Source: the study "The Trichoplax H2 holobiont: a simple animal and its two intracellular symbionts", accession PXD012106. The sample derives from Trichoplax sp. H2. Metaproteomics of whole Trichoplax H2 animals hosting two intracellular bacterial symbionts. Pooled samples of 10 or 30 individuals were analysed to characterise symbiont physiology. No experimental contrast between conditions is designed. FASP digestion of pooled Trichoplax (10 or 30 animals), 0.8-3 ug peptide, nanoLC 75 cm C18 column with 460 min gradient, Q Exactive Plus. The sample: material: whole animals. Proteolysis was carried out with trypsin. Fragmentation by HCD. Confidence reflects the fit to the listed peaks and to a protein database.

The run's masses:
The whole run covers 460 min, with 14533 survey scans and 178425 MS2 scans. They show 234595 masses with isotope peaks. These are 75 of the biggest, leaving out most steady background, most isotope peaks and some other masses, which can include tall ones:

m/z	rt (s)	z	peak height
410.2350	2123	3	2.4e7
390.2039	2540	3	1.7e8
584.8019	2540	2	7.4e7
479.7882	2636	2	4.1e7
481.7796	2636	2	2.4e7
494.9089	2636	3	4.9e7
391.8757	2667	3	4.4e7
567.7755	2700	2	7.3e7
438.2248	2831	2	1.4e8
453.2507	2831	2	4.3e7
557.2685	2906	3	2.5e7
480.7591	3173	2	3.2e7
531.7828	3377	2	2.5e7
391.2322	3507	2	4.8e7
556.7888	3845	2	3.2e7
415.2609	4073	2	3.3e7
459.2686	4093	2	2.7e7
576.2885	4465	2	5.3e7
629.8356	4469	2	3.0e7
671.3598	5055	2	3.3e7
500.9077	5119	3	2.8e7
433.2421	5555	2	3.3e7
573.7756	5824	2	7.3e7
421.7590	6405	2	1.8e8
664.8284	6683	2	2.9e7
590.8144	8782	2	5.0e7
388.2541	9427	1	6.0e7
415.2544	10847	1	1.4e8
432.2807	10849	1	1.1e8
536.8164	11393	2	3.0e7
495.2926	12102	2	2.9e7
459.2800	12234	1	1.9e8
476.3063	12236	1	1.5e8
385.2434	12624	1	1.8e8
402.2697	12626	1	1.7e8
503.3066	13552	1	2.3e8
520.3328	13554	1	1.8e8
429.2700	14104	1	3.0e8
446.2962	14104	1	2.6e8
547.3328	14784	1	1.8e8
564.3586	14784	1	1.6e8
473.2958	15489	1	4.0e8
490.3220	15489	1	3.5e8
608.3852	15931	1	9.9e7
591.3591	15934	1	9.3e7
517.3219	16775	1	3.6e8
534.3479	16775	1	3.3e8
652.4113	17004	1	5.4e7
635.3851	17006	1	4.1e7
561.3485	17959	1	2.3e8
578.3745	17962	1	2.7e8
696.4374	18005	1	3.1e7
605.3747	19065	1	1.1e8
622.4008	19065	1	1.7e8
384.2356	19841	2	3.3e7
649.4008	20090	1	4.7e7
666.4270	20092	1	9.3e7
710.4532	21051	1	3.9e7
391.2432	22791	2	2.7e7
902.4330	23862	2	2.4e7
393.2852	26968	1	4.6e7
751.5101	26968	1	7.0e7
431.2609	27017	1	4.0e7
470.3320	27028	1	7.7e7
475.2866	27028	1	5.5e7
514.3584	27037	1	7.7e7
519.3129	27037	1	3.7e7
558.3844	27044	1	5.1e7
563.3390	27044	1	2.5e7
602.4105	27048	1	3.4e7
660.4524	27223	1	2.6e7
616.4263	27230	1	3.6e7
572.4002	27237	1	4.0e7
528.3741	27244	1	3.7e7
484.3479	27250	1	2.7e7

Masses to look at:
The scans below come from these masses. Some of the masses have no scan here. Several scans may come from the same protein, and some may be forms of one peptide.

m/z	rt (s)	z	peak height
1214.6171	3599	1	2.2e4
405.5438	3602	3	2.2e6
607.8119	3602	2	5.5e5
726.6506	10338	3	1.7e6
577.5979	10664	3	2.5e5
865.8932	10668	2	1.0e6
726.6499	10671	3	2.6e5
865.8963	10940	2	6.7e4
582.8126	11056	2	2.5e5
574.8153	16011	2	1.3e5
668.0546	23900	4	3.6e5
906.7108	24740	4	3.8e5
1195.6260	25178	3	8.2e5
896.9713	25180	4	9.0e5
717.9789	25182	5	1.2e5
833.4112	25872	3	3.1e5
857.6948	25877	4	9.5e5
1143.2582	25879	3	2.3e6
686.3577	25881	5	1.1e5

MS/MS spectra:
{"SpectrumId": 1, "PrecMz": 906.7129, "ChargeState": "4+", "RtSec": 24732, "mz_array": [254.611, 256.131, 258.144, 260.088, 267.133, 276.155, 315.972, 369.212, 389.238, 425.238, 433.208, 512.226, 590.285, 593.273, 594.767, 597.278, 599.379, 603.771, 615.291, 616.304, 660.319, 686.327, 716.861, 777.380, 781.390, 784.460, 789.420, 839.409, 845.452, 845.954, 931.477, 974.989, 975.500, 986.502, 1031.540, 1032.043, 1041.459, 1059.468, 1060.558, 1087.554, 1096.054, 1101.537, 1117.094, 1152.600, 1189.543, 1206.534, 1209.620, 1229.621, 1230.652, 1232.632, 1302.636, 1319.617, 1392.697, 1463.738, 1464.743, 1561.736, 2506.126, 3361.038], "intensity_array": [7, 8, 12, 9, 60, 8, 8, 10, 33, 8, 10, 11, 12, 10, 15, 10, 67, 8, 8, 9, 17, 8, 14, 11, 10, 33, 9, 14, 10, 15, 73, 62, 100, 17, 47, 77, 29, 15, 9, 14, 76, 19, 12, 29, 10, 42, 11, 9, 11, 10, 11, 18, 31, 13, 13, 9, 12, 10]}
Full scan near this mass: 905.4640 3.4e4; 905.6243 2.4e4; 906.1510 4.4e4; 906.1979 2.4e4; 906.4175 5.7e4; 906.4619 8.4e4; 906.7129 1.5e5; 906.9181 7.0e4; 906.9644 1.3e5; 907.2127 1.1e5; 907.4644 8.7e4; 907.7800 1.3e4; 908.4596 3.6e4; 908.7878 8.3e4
Peak annotations: y_2 +EK = 276.16, y_3 +L = 389.24, y_5 +PL = 599.38, y_7 +GQ = 784.46, y_9 +SD = 986.50, y_10 +D = 1101.54, y_11 +K = 1229.62, y_12 +Y = 1392.70, y_13 +A = 1463.74, y_15++ +IL = 845.45, y_17++ +GD = 931.48, y_18++ +S = 974.99, y_19++ +I = 1031.54, y_20++ +E = 1096.05, y_21++ +I = 1152.60, b_5 = 615.29, b_9 = 1059.47, b_10 +F = 1206.53, b_10++ = 603.77, b_11 +L = 1319.62, b_11++ = 660.32, b_12++ +I = 716.86, b_13 +E = 1561.74, b_13++ = 781.39, y_2-H2O = 258.14, y_20-NH3++ = 1087.55, b_5-H2O = 597.28, b_7-H2O = 839.41, b_9-H2O = 1041.46, b_10-H2O++ = 594.77, int(SGD) = 260.09, y_15++ 13C = 845.95, y_18++ 13C = 975.50, y_19++ 13C = 1032.04, y_13 13C = 1464.74
Sequence: EWNKGELDSFLIEISGDILAYKDSDGQPLLEK via the M+1 peak (99%)
Source protein: 6-phosphogluconate dehydrogenase, decarboxylating (TRIADDRAFT_64046, B3S0A8, Trichoplax adhaerens)

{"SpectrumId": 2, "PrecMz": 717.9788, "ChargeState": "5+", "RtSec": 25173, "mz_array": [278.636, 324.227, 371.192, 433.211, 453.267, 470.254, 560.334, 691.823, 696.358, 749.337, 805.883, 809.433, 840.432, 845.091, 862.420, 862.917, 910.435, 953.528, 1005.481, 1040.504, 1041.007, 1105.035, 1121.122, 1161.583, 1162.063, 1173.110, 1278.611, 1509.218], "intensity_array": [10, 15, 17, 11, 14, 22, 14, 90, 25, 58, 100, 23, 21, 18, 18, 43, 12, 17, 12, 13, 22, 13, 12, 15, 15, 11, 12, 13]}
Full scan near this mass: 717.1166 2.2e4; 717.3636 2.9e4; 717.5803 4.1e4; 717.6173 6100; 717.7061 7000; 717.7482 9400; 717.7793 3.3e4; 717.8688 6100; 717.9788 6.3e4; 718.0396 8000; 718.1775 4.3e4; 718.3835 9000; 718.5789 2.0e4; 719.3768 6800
Peak annotations: y_4 = 560.33, y_12++ = 691.82, y_13++ +D = 749.34, y_14++ +I = 805.88, y_15++ +I = 862.42, y_19++ = 1040.50, y_20++ +E = 1105.04, y_21++ +L = 1161.58, b_5 = 470.25, b_8 +IEQ = 840.43, b_9 +L = 953.53, y_16-NH3++ = 910.44, int(PLL) = 324.23, int(IEQ) = 371.19, int(PLLE) = 453.27, y_15++ 13C = 862.92, y_19++ 13C = 1041.01
Sequence: AVDALIEQLVPLLEAGDIIIDGGNSQYTDTQRR via the M+2 peak (90%)
Source protein: 6-phosphogluconate dehydrogenase, decarboxylating (TRIADDRAFT_64046, B3S0A8, Trichoplax adhaerens)

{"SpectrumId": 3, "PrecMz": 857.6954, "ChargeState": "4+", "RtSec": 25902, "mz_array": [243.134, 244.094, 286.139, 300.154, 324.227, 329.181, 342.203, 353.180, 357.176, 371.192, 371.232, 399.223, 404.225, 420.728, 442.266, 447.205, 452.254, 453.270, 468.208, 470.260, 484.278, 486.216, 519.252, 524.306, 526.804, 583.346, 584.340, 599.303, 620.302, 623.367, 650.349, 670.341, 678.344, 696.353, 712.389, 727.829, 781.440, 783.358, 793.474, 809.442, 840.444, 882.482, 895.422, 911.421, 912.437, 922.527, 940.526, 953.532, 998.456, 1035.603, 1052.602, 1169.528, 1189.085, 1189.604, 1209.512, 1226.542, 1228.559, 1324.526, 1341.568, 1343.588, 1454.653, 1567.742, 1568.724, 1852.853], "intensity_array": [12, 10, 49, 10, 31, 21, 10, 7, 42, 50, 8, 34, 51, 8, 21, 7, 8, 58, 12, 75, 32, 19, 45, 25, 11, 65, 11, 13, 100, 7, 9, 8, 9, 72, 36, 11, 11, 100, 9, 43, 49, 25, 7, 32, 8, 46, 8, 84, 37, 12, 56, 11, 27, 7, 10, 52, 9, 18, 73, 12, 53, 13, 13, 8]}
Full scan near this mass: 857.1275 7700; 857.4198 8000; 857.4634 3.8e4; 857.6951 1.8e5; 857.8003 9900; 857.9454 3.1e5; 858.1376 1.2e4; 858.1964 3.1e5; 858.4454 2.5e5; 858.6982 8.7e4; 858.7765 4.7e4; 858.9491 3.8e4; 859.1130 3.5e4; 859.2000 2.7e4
Peak annotations: y_3 +TQR = 404.23, y_4 +D = 519.25, y_5 +T = 620.30, y_6 +Y = 783.36, y_7 +Q = 911.42, y_8 +S = 998.46, y_10 +GN = 1169.53, y_11 +G = 1226.54, y_12 +D = 1341.57, y_13 +I = 1454.65, y_13++ = 727.83, y_14 +I = 1567.74, y_17 +GDI = 1852.85, b_3 +AVD = 286.14, b_4 +A = 357.18, b_5 +L = 470.26, b_6 +I = 583.35, b_7 +E = 712.39, b_8 +Q = 840.44, b_9 +L = 953.53, b_10 +V = 1052.60, y_7-H2O++ = 447.21, y_11-NH3 = 1209.51, y_12-NH3 = 1324.53, b_5-H2O = 452.25, a_4 = 329.18, a_5 = 442.27, int(IE) = 243.13, int(AGD) = 244.09, int(DAL) = 300.15, int(PLL) = 324.23, int(DII) = 342.20, int(IEQ-H2O) = 353.18, int(IEQ) = 371.19, int(VDAL) = 399.22, int(PLLE) = 453.27, int(LIEQ) = 484.28, int(PLLEA) = 524.31
Sequence: AVDALIEQLVPLLEAGDIIIDGGNSQYTDTQR (99%)
Source protein: 6-phosphogluconate dehydrogenase, decarboxylating (TRIADDRAFT_64046, B3S0A8, Trichoplax adhaerens)

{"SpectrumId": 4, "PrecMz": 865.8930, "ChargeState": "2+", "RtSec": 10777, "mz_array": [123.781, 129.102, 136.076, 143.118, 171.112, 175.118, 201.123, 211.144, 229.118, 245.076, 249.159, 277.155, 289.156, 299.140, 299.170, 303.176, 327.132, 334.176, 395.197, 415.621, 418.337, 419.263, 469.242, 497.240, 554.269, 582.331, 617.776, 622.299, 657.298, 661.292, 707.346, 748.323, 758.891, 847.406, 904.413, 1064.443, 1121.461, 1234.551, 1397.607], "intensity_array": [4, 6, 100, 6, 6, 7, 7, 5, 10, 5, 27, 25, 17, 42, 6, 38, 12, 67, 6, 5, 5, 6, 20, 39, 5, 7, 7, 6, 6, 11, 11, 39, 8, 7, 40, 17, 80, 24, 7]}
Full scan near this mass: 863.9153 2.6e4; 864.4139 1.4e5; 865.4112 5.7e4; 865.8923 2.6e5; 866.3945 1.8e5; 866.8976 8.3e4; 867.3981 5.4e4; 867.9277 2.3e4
Peak annotations: y_1 +R = 175.12, y_3 +GA = 303.18, y_7 = 661.29, y_8 +S = 748.32, y_10 +GV = 904.41, y_11 +C[+57.0215] = 1064.44, y_12 +G = 1121.46, y_13 +L = 1234.55, y_13++ = 617.78, y_14 +Y = 1397.61, b_2 +GI = 171.11, b_3 +Y = 334.18, b_4 +Y = 497.24, a_2 = 143.12, a_4 = 469.24, int(ED) = 245.08, int(IY-CO) = 249.16, int(IY) = 277.16, int(YY-CO) = 299.14, int(YY) = 327.13, Imm-Y = 136.08
Sequence: GIYYLGC[+57.0215]GVSGGEDGAR (99%)
Source protein: 6-phosphogluconate dehydrogenase, decarboxylating (TRIADDRAFT_64046, B3S0A8, Trichoplax adhaerens)

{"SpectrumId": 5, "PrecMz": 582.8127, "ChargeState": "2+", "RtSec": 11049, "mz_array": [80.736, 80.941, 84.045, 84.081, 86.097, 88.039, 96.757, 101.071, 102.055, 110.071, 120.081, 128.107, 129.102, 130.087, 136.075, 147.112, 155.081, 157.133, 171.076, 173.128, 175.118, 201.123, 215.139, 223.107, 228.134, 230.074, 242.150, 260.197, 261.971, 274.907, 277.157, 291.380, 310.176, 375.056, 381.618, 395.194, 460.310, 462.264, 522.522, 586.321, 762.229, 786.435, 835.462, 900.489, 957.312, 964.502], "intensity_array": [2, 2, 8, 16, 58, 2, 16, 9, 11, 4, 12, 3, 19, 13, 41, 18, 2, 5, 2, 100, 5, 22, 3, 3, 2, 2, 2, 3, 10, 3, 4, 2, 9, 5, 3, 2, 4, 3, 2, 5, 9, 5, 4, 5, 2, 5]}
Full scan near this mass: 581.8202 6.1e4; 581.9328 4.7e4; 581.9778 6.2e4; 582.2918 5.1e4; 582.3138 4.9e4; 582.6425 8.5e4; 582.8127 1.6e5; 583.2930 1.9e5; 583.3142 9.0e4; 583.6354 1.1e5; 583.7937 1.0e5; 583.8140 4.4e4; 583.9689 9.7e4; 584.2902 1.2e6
Peak annotations: y_1 +K = 147.11, y_2 +L = 260.20, y_4 +SL = 460.31, y_7 +EM[+15.9949]V = 835.46, y_8 +E = 964.50, b_2 +SI = 201.12, y_1-H2O = 129.10, y_1-NH3 = 130.09, a_2 = 173.13, Imm-E-H2O = 84.05, Imm-K-NH3 = 84.08, Imm-L/I = 86.10, Imm-E = 102.06
Sequence: SIEEM[+15.9949]VSLLK (99%)
Source protein: 6-phosphogluconate dehydrogenase, decarboxylating (TRIADDRAFT_64046, B3S0A8, Trichoplax adhaerens)

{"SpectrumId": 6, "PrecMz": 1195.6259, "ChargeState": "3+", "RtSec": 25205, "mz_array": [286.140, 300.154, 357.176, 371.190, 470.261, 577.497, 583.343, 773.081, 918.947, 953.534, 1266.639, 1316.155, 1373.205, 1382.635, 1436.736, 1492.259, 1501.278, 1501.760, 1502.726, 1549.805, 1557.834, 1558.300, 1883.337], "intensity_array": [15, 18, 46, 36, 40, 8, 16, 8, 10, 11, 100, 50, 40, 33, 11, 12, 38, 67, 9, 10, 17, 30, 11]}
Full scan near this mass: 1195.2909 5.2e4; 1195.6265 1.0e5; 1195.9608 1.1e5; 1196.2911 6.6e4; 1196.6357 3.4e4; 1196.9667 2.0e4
Peak annotations: y_12 = 1382.64, y_16++ = 918.95, y_23++ = 1266.64, y_24++ +V = 1316.16, y_26++ +QL = 1436.74, y_27++ +E = 1501.28, b_3 +AVD = 286.14, b_4 +A = 357.18, b_5 +L = 470.26, b_6 +I = 583.34, b_9 +EQL = 953.53, y_27-H2O++ = 1492.26, int(DAL) = 300.15, int(IEQ) = 371.19
Sequence: AVDALIEQLVPLLEAGDIIIDGGNSQYTDTQRR via the M+1 peak (90%)
Source protein: 6-phosphogluconate dehydrogenase, decarboxylating (TRIADDRAFT_64046, B3S0A8, Trichoplax adhaerens)

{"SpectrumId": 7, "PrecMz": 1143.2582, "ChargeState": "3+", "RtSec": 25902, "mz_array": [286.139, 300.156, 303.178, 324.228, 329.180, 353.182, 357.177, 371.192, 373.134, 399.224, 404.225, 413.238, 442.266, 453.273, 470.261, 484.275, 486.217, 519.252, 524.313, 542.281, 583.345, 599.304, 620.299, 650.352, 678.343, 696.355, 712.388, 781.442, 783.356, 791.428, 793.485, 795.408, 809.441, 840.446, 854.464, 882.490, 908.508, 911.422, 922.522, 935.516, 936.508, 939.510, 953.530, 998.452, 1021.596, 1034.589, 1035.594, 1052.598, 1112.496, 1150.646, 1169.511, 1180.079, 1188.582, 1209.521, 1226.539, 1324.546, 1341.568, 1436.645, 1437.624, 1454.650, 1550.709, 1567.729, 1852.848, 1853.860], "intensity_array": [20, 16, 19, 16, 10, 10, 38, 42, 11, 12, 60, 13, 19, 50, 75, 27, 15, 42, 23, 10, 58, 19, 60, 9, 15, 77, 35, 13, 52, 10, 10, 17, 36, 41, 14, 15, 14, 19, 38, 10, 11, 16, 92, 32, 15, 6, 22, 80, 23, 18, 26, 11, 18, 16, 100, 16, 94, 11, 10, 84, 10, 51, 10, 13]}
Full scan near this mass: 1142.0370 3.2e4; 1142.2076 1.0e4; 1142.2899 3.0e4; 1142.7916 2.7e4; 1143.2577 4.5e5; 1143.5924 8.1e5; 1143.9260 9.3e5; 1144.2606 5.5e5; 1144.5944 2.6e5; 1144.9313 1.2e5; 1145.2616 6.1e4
The same neutral mass as scan 3, at another charge and at about the same time. Recurring here: scan 3's y_6, y_7, y_8, y_10, y_11, y_12, y_13 and y_14.
Peak annotations: y_2 +QR = 303.18, y_3 +T = 404.23, y_4 +D = 519.25, y_5 +T = 620.30, y_6 +Y = 783.36, y_7 +Q = 911.42, y_8 +S = 998.45, y_9 +N = 1112.50, y_10 +G = 1169.51, y_11 +G = 1226.54, y_12 +D = 1341.57, y_13 +I = 1454.65, y_14 +I = 1567.73, y_22++ = 1188.58, b_3 +AVD = 286.14, b_4 +A = 357.18, b_5 +L = 470.26, b_6 +I = 583.35, b_7 +E = 712.39, b_8 +Q = 840.45, b_9 +L = 953.53, b_10 +V = 1052.60, y_11-NH3 = 1209.52, y_12-NH3 = 1324.55, y_13-H2O = 1436.65, y_13-NH3 = 1437.62, y_14-NH3 = 1550.71, y_22-NH3++ = 1180.08, b_9-H2O = 935.52, b_9-NH3 = 936.51, b_10-H2O = 1034.59, a_4 = 329.18, a_5 = 442.27, int(DAL) = 300.16, int(PLL) = 324.23, int(IEQ-H2O) = 353.18, int(IEQ) = 371.19, int(EAGD) = 373.13, int(VDAL) = 399.22, int(DALI) = 413.24, int(PLLE) = 453.27, int(LIEQ) = 484.28
Sequence: AVDALIEQLVPLLEAGDIIIDGGNSQYTDTQR (99%)
Source protein: 6-phosphogluconate dehydrogenase, decarboxylating (TRIADDRAFT_64046, B3S0A8, Trichoplax adhaerens)

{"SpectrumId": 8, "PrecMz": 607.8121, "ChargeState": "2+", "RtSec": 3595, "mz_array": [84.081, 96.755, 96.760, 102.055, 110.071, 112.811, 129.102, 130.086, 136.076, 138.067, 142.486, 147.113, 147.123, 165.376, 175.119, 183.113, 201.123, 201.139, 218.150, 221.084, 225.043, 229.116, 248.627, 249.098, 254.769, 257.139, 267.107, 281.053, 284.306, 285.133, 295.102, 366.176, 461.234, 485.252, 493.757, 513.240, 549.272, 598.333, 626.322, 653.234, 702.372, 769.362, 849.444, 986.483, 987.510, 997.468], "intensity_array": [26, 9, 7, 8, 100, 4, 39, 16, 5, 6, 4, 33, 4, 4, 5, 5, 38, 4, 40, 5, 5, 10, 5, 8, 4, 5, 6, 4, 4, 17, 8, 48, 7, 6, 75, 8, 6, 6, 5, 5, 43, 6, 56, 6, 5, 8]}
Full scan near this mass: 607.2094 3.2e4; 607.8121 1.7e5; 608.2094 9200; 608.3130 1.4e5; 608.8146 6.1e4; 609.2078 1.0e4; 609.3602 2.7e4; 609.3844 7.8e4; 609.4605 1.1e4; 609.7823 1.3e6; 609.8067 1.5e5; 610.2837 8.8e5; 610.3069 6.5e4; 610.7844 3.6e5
Peak annotations: y_1 +K = 147.11, y_2 +A = 218.15, y_4 +NE = 461.23, y_6 +LQ = 702.37, y_7 +F = 849.44, y_8++ +H = 493.76, b_2 +VE = 229.12, b_3 +H = 366.18, b_4 +F = 513.24, b_5 +L = 626.32, b_8 +QNE = 997.47, y_1-H2O = 129.10, y_1-NH3 = 130.09, y_8-NH3++ = 485.25, y_9-H2O++ = 549.27, a_2 = 201.12, a_5 = 598.33, int(EH-H2O) = 249.10, int(HF-CO) = 257.14, int(EH) = 267.11, int(HF) = 285.13, Imm-K-NH3 = 84.08, Imm-E = 102.06, Imm-H = 110.07
Sequence: VEHFLQNEAK (99%)
Source protein: 6-phosphogluconate dehydrogenase, decarboxylating (TRIADDRAFT_64046, B3S0A8, Trichoplax adhaerens)

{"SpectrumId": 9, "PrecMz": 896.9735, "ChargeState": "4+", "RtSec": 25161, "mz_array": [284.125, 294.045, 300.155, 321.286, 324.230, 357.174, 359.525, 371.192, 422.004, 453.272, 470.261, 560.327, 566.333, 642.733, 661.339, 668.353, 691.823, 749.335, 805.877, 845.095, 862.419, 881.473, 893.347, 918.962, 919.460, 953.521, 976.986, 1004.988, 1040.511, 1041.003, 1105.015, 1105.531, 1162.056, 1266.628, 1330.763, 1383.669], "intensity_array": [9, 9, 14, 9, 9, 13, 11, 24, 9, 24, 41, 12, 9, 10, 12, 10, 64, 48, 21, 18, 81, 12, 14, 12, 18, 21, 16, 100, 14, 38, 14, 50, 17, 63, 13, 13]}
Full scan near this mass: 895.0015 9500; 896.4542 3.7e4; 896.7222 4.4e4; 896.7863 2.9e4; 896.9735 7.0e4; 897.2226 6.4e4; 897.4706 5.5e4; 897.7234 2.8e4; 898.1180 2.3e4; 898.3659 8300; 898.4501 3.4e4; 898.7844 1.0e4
Peak annotations: y_4 = 560.33, y_12++ = 691.82, y_13++ +D = 749.34, y_14++ +I = 805.88, y_15++ +I = 862.42, y_16++ +I = 918.96, y_18++ +GD = 1004.99, y_19++ +A = 1040.51, y_20++ +E = 1105.02, y_23++ +PLL = 1266.63, b_4 = 357.17, b_5 +L = 470.26, b_9 = 953.52, int(DAL) = 300.16, int(PLL) = 324.23, int(IEQ) = 371.19, int(PLLE) = 453.27, y_16++ 13C = 919.46, y_19++ 13C = 1041.00
Sequence: AVDALIEQLVPLLEAGDIIIDGGNSQYTDTQRR via the M+1 peak (90%)
Source protein: 6-phosphogluconate dehydrogenase, decarboxylating (TRIADDRAFT_64046, B3S0A8, Trichoplax adhaerens)

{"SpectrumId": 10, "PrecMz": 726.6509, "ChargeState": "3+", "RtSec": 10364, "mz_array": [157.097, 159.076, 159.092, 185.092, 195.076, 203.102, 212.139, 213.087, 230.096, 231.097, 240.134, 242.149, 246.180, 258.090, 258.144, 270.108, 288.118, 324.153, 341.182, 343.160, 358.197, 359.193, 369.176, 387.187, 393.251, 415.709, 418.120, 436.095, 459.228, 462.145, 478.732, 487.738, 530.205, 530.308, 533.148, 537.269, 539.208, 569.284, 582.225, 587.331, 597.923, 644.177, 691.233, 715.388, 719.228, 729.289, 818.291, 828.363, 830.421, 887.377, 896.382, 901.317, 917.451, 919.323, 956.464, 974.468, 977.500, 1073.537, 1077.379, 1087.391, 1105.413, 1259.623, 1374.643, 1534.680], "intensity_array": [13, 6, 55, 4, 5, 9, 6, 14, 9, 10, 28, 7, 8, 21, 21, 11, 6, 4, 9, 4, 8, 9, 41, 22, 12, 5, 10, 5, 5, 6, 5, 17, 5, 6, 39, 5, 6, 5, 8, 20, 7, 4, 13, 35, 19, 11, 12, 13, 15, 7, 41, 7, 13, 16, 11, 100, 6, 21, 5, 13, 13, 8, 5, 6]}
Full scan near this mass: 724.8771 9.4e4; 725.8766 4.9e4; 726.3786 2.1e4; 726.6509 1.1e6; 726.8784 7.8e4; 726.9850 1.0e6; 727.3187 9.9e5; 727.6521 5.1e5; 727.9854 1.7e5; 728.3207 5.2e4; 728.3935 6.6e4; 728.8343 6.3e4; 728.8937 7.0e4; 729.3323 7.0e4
Peak annotations: y_2 +VK = 246.18, y_3 +F = 393.25, y_4 +H = 530.31, y_5 +G = 587.33, y_7 +GA = 715.39, y_7++ = 358.20, y_8 +D = 830.42, y_8++ = 415.71, y_9 +S = 917.45, y_9++ = 459.23, y_10 +G = 974.47, y_10++ = 487.74, y_11 +V = 1073.54, y_11++ = 537.27, y_12 +W = 1259.62, y_13 +D = 1374.64, y_14 +C[+57.0215] = 1534.68, y_16++ +PC[+57.0215] = 896.38, b_2 +VG = 157.10, b_3 +T = 258.14, b_4 +E = 387.19, b_8 = 919.32, b_9 +W = 1105.41, y_10-H2O = 956.46, y_10-H2O++ = 478.73, y_16-H2O++ = 887.38, b_3-H2O = 240.13, b_4-H2O = 369.18, b_8-H2O = 901.32, b_9-H2O = 1087.39, a_4 = 359.19, int(GT) = 159.08, int(TE-CO) = 203.10, int(TE-H2O) = 213.09, int(PC[+57.0215]-CO) = 230.10, int(TE) = 231.10, int(PC[+57.0215]) = 258.09, int(GTE-H2O) = 270.11, int(GTE) = 288.12, int(PC[+57.0215]C[+57.0215]) = 418.12, int(C[+57.0215]C[+57.0215]D) = 436.10, int(C[+57.0215]DW) = 462.15, int(PC[+57.0215]C[+57.0215]D) = 533.15, int(PC[+57.0215]C[+57.0215]DW) = 719.23, int(PC[+57.0215]C[+57.0215]DWV) = 818.29, Imm-W = 159.09
Sequence: VGTEPC[+57.0215]C[+57.0215]DWVGSDGAGHFVK (99%)
Source protein: 6-phosphogluconate dehydrogenase, decarboxylating (TRIADDRAFT_64046, B3S0A8, Trichoplax adhaerens)

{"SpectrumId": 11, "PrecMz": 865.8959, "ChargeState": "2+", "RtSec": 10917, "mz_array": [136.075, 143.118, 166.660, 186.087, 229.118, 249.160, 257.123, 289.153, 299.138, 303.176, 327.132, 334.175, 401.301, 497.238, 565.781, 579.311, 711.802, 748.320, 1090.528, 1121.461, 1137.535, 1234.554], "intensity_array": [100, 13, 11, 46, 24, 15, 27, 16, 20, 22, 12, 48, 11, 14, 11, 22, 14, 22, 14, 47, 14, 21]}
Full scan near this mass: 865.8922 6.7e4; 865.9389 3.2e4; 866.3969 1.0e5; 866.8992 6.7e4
The same precursor as scan 4, but 2 min later. The peaks in common include scan 4's b_3, b_4, y_3, y_8, y_12 and y_13.
Peak annotations: y_3 +GAR = 303.18, y_8 = 748.32, y_12 = 1121.46, y_13 +L = 1234.55, b_3 +GIY = 334.18, b_4 +Y = 497.24, a_2 = 143.12, int(YY-CO) = 299.14, int(YY) = 327.13, Imm-Y = 136.08
Sequence: GIYYLGC[+57.0215]GVSGGEDGAR (90%)
Source protein: 6-phosphogluconate dehydrogenase, decarboxylating (TRIADDRAFT_64046, B3S0A8, Trichoplax adhaerens)

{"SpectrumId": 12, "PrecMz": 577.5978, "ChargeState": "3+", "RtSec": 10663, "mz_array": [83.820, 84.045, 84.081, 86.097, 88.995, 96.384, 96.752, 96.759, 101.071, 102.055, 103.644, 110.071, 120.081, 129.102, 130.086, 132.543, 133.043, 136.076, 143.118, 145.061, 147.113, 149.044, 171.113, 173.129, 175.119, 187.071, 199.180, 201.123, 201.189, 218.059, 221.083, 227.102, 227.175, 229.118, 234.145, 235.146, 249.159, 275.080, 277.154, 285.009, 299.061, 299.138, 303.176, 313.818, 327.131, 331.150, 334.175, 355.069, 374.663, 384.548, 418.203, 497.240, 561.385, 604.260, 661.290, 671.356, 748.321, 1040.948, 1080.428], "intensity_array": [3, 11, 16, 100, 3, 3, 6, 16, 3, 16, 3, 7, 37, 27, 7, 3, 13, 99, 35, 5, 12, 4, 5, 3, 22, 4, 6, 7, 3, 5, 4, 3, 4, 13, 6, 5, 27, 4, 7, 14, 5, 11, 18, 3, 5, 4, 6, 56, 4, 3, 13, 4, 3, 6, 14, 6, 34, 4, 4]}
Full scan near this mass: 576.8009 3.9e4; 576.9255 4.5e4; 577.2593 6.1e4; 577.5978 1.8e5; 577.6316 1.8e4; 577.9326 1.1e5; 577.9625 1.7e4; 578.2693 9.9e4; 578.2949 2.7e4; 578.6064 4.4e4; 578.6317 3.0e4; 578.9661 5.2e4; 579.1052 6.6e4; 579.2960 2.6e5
Same neutral mass as scan 4, in a different charge state, but 2 min earlier. Recurring here: that scan's b_2, b_3, b_4, y_1, y_3, y_7 and y_8.
Peak annotations: y_1 +R = 175.12, y_3 +GA = 303.18, y_4 +D = 418.20, y_6 +GE = 604.26, y_7 +G = 661.29, y_7++ = 331.15, y_8 +S = 748.32, y_8++ = 374.66, b_2 +GI = 171.11, b_3 +Y = 334.18, b_4 +Y = 497.24, a_2 = 143.12, int(SG) = 145.06, int(GE) = 187.07, int(GC[+57.0215]) = 218.06, int(IY-CO) = 249.16, int(GC[+57.0215]G) = 275.08, int(IY) = 277.15, int(YY-CO) = 299.14, int(YY) = 327.13, Imm-E-H2O = 84.05, Imm-L/I = 86.10, Imm-E = 102.06, Imm-C(cam) = 133.04, Imm-Y = 136.08
Sequence: GIYYLGC[+57.0215]GVSGGEDGAR (99%)
Source protein: 6-phosphogluconate dehydrogenase, decarboxylating (TRIADDRAFT_64046, B3S0A8, Trichoplax adhaerens)

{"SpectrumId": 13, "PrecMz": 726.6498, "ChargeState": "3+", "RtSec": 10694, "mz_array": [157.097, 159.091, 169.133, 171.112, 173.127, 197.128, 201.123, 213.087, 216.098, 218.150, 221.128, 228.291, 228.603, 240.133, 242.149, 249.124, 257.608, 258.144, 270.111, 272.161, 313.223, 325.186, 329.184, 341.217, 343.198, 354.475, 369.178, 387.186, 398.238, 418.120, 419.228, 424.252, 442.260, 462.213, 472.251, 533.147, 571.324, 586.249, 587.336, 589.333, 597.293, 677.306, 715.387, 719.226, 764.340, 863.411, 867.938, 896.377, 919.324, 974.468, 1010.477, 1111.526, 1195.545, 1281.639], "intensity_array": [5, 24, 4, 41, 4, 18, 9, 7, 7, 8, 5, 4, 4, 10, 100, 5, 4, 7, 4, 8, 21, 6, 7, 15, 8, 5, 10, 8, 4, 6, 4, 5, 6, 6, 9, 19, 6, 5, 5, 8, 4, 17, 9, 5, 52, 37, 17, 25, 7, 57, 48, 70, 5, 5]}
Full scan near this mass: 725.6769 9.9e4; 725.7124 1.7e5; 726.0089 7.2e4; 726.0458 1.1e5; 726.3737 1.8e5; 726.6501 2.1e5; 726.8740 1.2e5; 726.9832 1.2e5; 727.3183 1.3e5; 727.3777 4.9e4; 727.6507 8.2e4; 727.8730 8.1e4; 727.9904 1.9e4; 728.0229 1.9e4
The same precursor as scan 10, but 5 min later. The peaks in common include scan 10's b_2, b_3, b_4, b_8, y_5, y_7, y_10 and y_16++.
Peak annotations: y_3++ +FVK = 197.13, y_5 +GH = 587.34, y_7 +GA = 715.39, y_10 +GSD = 974.47, y_16++ = 896.38, b_2 +VG = 157.10, b_3 +T = 258.14, b_4 +E = 387.19, b_8 = 919.32, b_3-H2O = 240.13, b_4-H2O = 369.18, int(PC[+57.0215]C[+57.0215]) = 418.12, int(PC[+57.0215]C[+57.0215]D) = 533.15, int(PC[+57.0215]C[+57.0215]DW) = 719.23, Imm-W = 159.09
Sequence: VGTEPC[+57.0215]C[+57.0215]DWVGSDGAGHFVK (90%)
Source protein: 6-phosphogluconate dehydrogenase, decarboxylating (TRIADDRAFT_64046, B3S0A8, Trichoplax adhaerens)
Looks chimeric with: GLAVTFVSSQEDAK/2 at m/z 726.37, with b_2 = 171.11, y_2 = 218.15, b_3 = 242.15, b_4 = 341.22, b_6 = 589.33, y_6 = 677.31, y_7 = 764.34, y_8 = 863.41, y_9 = 1010.48, y_10 = 1111.53

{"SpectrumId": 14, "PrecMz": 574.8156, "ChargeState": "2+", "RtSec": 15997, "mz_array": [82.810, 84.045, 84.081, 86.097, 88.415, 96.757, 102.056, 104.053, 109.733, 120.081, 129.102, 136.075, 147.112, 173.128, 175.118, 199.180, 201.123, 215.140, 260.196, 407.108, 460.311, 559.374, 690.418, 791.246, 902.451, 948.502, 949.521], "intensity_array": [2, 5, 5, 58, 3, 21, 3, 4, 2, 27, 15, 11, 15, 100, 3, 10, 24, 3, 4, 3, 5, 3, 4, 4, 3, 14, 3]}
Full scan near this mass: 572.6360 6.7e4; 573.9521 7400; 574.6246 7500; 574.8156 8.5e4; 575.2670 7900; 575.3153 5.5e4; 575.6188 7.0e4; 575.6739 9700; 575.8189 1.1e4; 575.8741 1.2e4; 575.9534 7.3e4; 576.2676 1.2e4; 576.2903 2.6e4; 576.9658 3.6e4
Compared with scan 5, this peptide measures about 15.99 Da lighter. Recurring here: that scan's b_2, y_1, y_2 and y_4. Shifted by that mass: that scan's y_8 to 948.50.
Peak annotations: y_1 +K = 147.11, y_2 +L = 260.20, y_4 +SL = 460.31, y_5 +V = 559.37, y_6 +M = 690.42, y_8 +EE = 948.50, b_2 +SI = 201.12, y_1-H2O = 129.10, a_2 = 173.13, Imm-E-H2O = 84.05, Imm-K-NH3 = 84.08, Imm-L/I = 86.10, Imm-E = 102.06, Imm-M = 104.05
Sequence: SIEEMVSLLK (99%)
Source protein: 6-phosphogluconate dehydrogenase, decarboxylating (TRIADDRAFT_64046, B3S0A8, Trichoplax adhaerens)

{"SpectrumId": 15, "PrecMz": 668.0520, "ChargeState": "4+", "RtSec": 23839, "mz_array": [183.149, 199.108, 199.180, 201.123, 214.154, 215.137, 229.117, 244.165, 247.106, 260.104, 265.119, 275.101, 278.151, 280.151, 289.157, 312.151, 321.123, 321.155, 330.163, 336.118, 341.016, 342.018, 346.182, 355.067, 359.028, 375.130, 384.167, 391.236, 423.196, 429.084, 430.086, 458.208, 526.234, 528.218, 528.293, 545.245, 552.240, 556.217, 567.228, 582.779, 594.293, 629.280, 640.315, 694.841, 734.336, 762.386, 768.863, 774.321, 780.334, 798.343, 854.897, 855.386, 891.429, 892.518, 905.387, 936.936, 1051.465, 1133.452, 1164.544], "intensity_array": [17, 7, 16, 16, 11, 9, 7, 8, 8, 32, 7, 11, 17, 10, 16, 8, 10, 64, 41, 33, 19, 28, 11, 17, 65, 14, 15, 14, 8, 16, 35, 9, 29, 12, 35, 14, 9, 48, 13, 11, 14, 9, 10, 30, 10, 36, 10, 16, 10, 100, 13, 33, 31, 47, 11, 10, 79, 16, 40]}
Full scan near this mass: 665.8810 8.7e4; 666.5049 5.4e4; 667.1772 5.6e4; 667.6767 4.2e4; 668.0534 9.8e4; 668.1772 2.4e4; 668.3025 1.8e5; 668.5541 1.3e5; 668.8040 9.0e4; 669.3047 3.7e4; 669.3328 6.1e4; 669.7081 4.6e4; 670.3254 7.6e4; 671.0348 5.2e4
Peak annotations: y_2 +MK = 278.15, y_3 +L = 391.24, y_4 +H = 528.29, y_5++ +Y = 346.18, y_6 +A = 762.39, y_7 +E = 891.43, y_8 +C[+57.0215] = 1051.47, y_8++ = 526.23, y_9 +I = 1164.54, y_9++ = 582.78, y_12++ +MQL = 768.86, y_14++ +GD = 854.90, b_2 +M[+15.9949]V = 247.11, b_3 +H = 384.17, b_5 +N[+0.9840]G = 556.22, b_7 +IE = 798.34, b_10 +YGD = 1133.45, b_10++ = 567.23, y_11-NH3++ = 694.84, b_7-H2O = 780.33, a_5 = 528.22, int(MQ) = 260.10, int(YGD) = 336.12, int(DMQ) = 375.13, int(HN[+0.9840]GI) = 423.20
Sequence: M[+15.9949]VHN[+0.9840]GIEYGDMQLIC[+57.0215]EAYHLMK (95%)
Source protein: 6-phosphogluconate dehydrogenase, decarboxylating (TRIADDRAFT_64046, B3S0A8, Trichoplax adhaerens)

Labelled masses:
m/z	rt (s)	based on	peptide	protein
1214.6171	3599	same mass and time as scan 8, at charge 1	VEHFLQNEAK	6-phosphogluconate dehydrogenase, decarboxylating (B3S0A8)
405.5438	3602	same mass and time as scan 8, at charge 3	VEHFLQNEAK	6-phosphogluconate dehydrogenase, decarboxylating (B3S0A8)
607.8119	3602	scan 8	VEHFLQNEAK	6-phosphogluconate dehydrogenase, decarboxylating (B3S0A8)
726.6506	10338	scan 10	VGTEPC[+57.0215]C[+57.0215]DWVGSDGAGHFVK	6-phosphogluconate dehydrogenase, decarboxylating (B3S0A8)
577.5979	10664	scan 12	GIYYLGC[+57.0215]GVSGGEDGAR	6-phosphogluconate dehydrogenase, decarboxylating (B3S0A8)
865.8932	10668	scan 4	GIYYLGC[+57.0215]GVSGGEDGAR	6-phosphogluconate dehydrogenase, decarboxylating (B3S0A8)
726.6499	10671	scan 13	VGTEPC[+57.0215]C[+57.0215]DWVGSDGAGHFVK	6-phosphogluconate dehydrogenase, decarboxylating (B3S0A8)
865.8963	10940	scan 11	GIYYLGC[+57.0215]GVSGGEDGAR	6-phosphogluconate dehydrogenase, decarboxylating (B3S0A8)
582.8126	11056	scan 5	SIEEM[+15.9949]VSLLK	6-phosphogluconate dehydrogenase, decarboxylating (B3S0A8)
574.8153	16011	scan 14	SIEEMVSLLK	6-phosphogluconate dehydrogenase, decarboxylating (B3S0A8)
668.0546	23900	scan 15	M[+15.9949]VHN[+0.9840]GIEYGDMQLIC[+57.0215]EAYHLMK	6-phosphogluconate dehydrogenase, decarboxylating (B3S0A8)
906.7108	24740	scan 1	EWNKGELDSFLIEISGDILAYKDSDGQPLLEK via the M+1 peak	6-phosphogluconate dehydrogenase, decarboxylating (B3S0A8)
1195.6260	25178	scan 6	AVDALIEQLVPLLEAGDIIIDGGNSQYTDTQRR via the M+1 peak	6-phosphogluconate dehydrogenase, decarboxylating (B3S0A8)
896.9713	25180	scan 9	AVDALIEQLVPLLEAGDIIIDGGNSQYTDTQRR via the M+1 peak	6-phosphogluconate dehydrogenase, decarboxylating (B3S0A8)
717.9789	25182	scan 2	AVDALIEQLVPLLEAGDIIIDGGNSQYTDTQRR via the M+2 peak	6-phosphogluconate dehydrogenase, decarboxylating (B3S0A8)
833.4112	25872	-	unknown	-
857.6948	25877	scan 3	AVDALIEQLVPLLEAGDIIIDGGNSQYTDTQR	6-phosphogluconate dehydrogenase, decarboxylating (B3S0A8)
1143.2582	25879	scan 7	AVDALIEQLVPLLEAGDIIIDGGNSQYTDTQR	6-phosphogluconate dehydrogenase, decarboxylating (B3S0A8)
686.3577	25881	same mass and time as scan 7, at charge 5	AVDALIEQLVPLLEAGDIIIDGGNSQYTDTQR	6-phosphogluconate dehydrogenase, decarboxylating (B3S0A8)

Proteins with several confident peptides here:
- Scans 1, 2, 3, 4, 5, 6, 7, 8, 9, 10, 11, 12, 13, 14 and 15: 8 peptides of 6-phosphogluconate dehydrogenase, decarboxylating (TRIADDRAFT_64046, B3S0A8, Trichoplax adhaerens). These scans cover residues 43-52, 61-70, 84-116, 124-140, 168-209 and 225-256 of its 486 residues.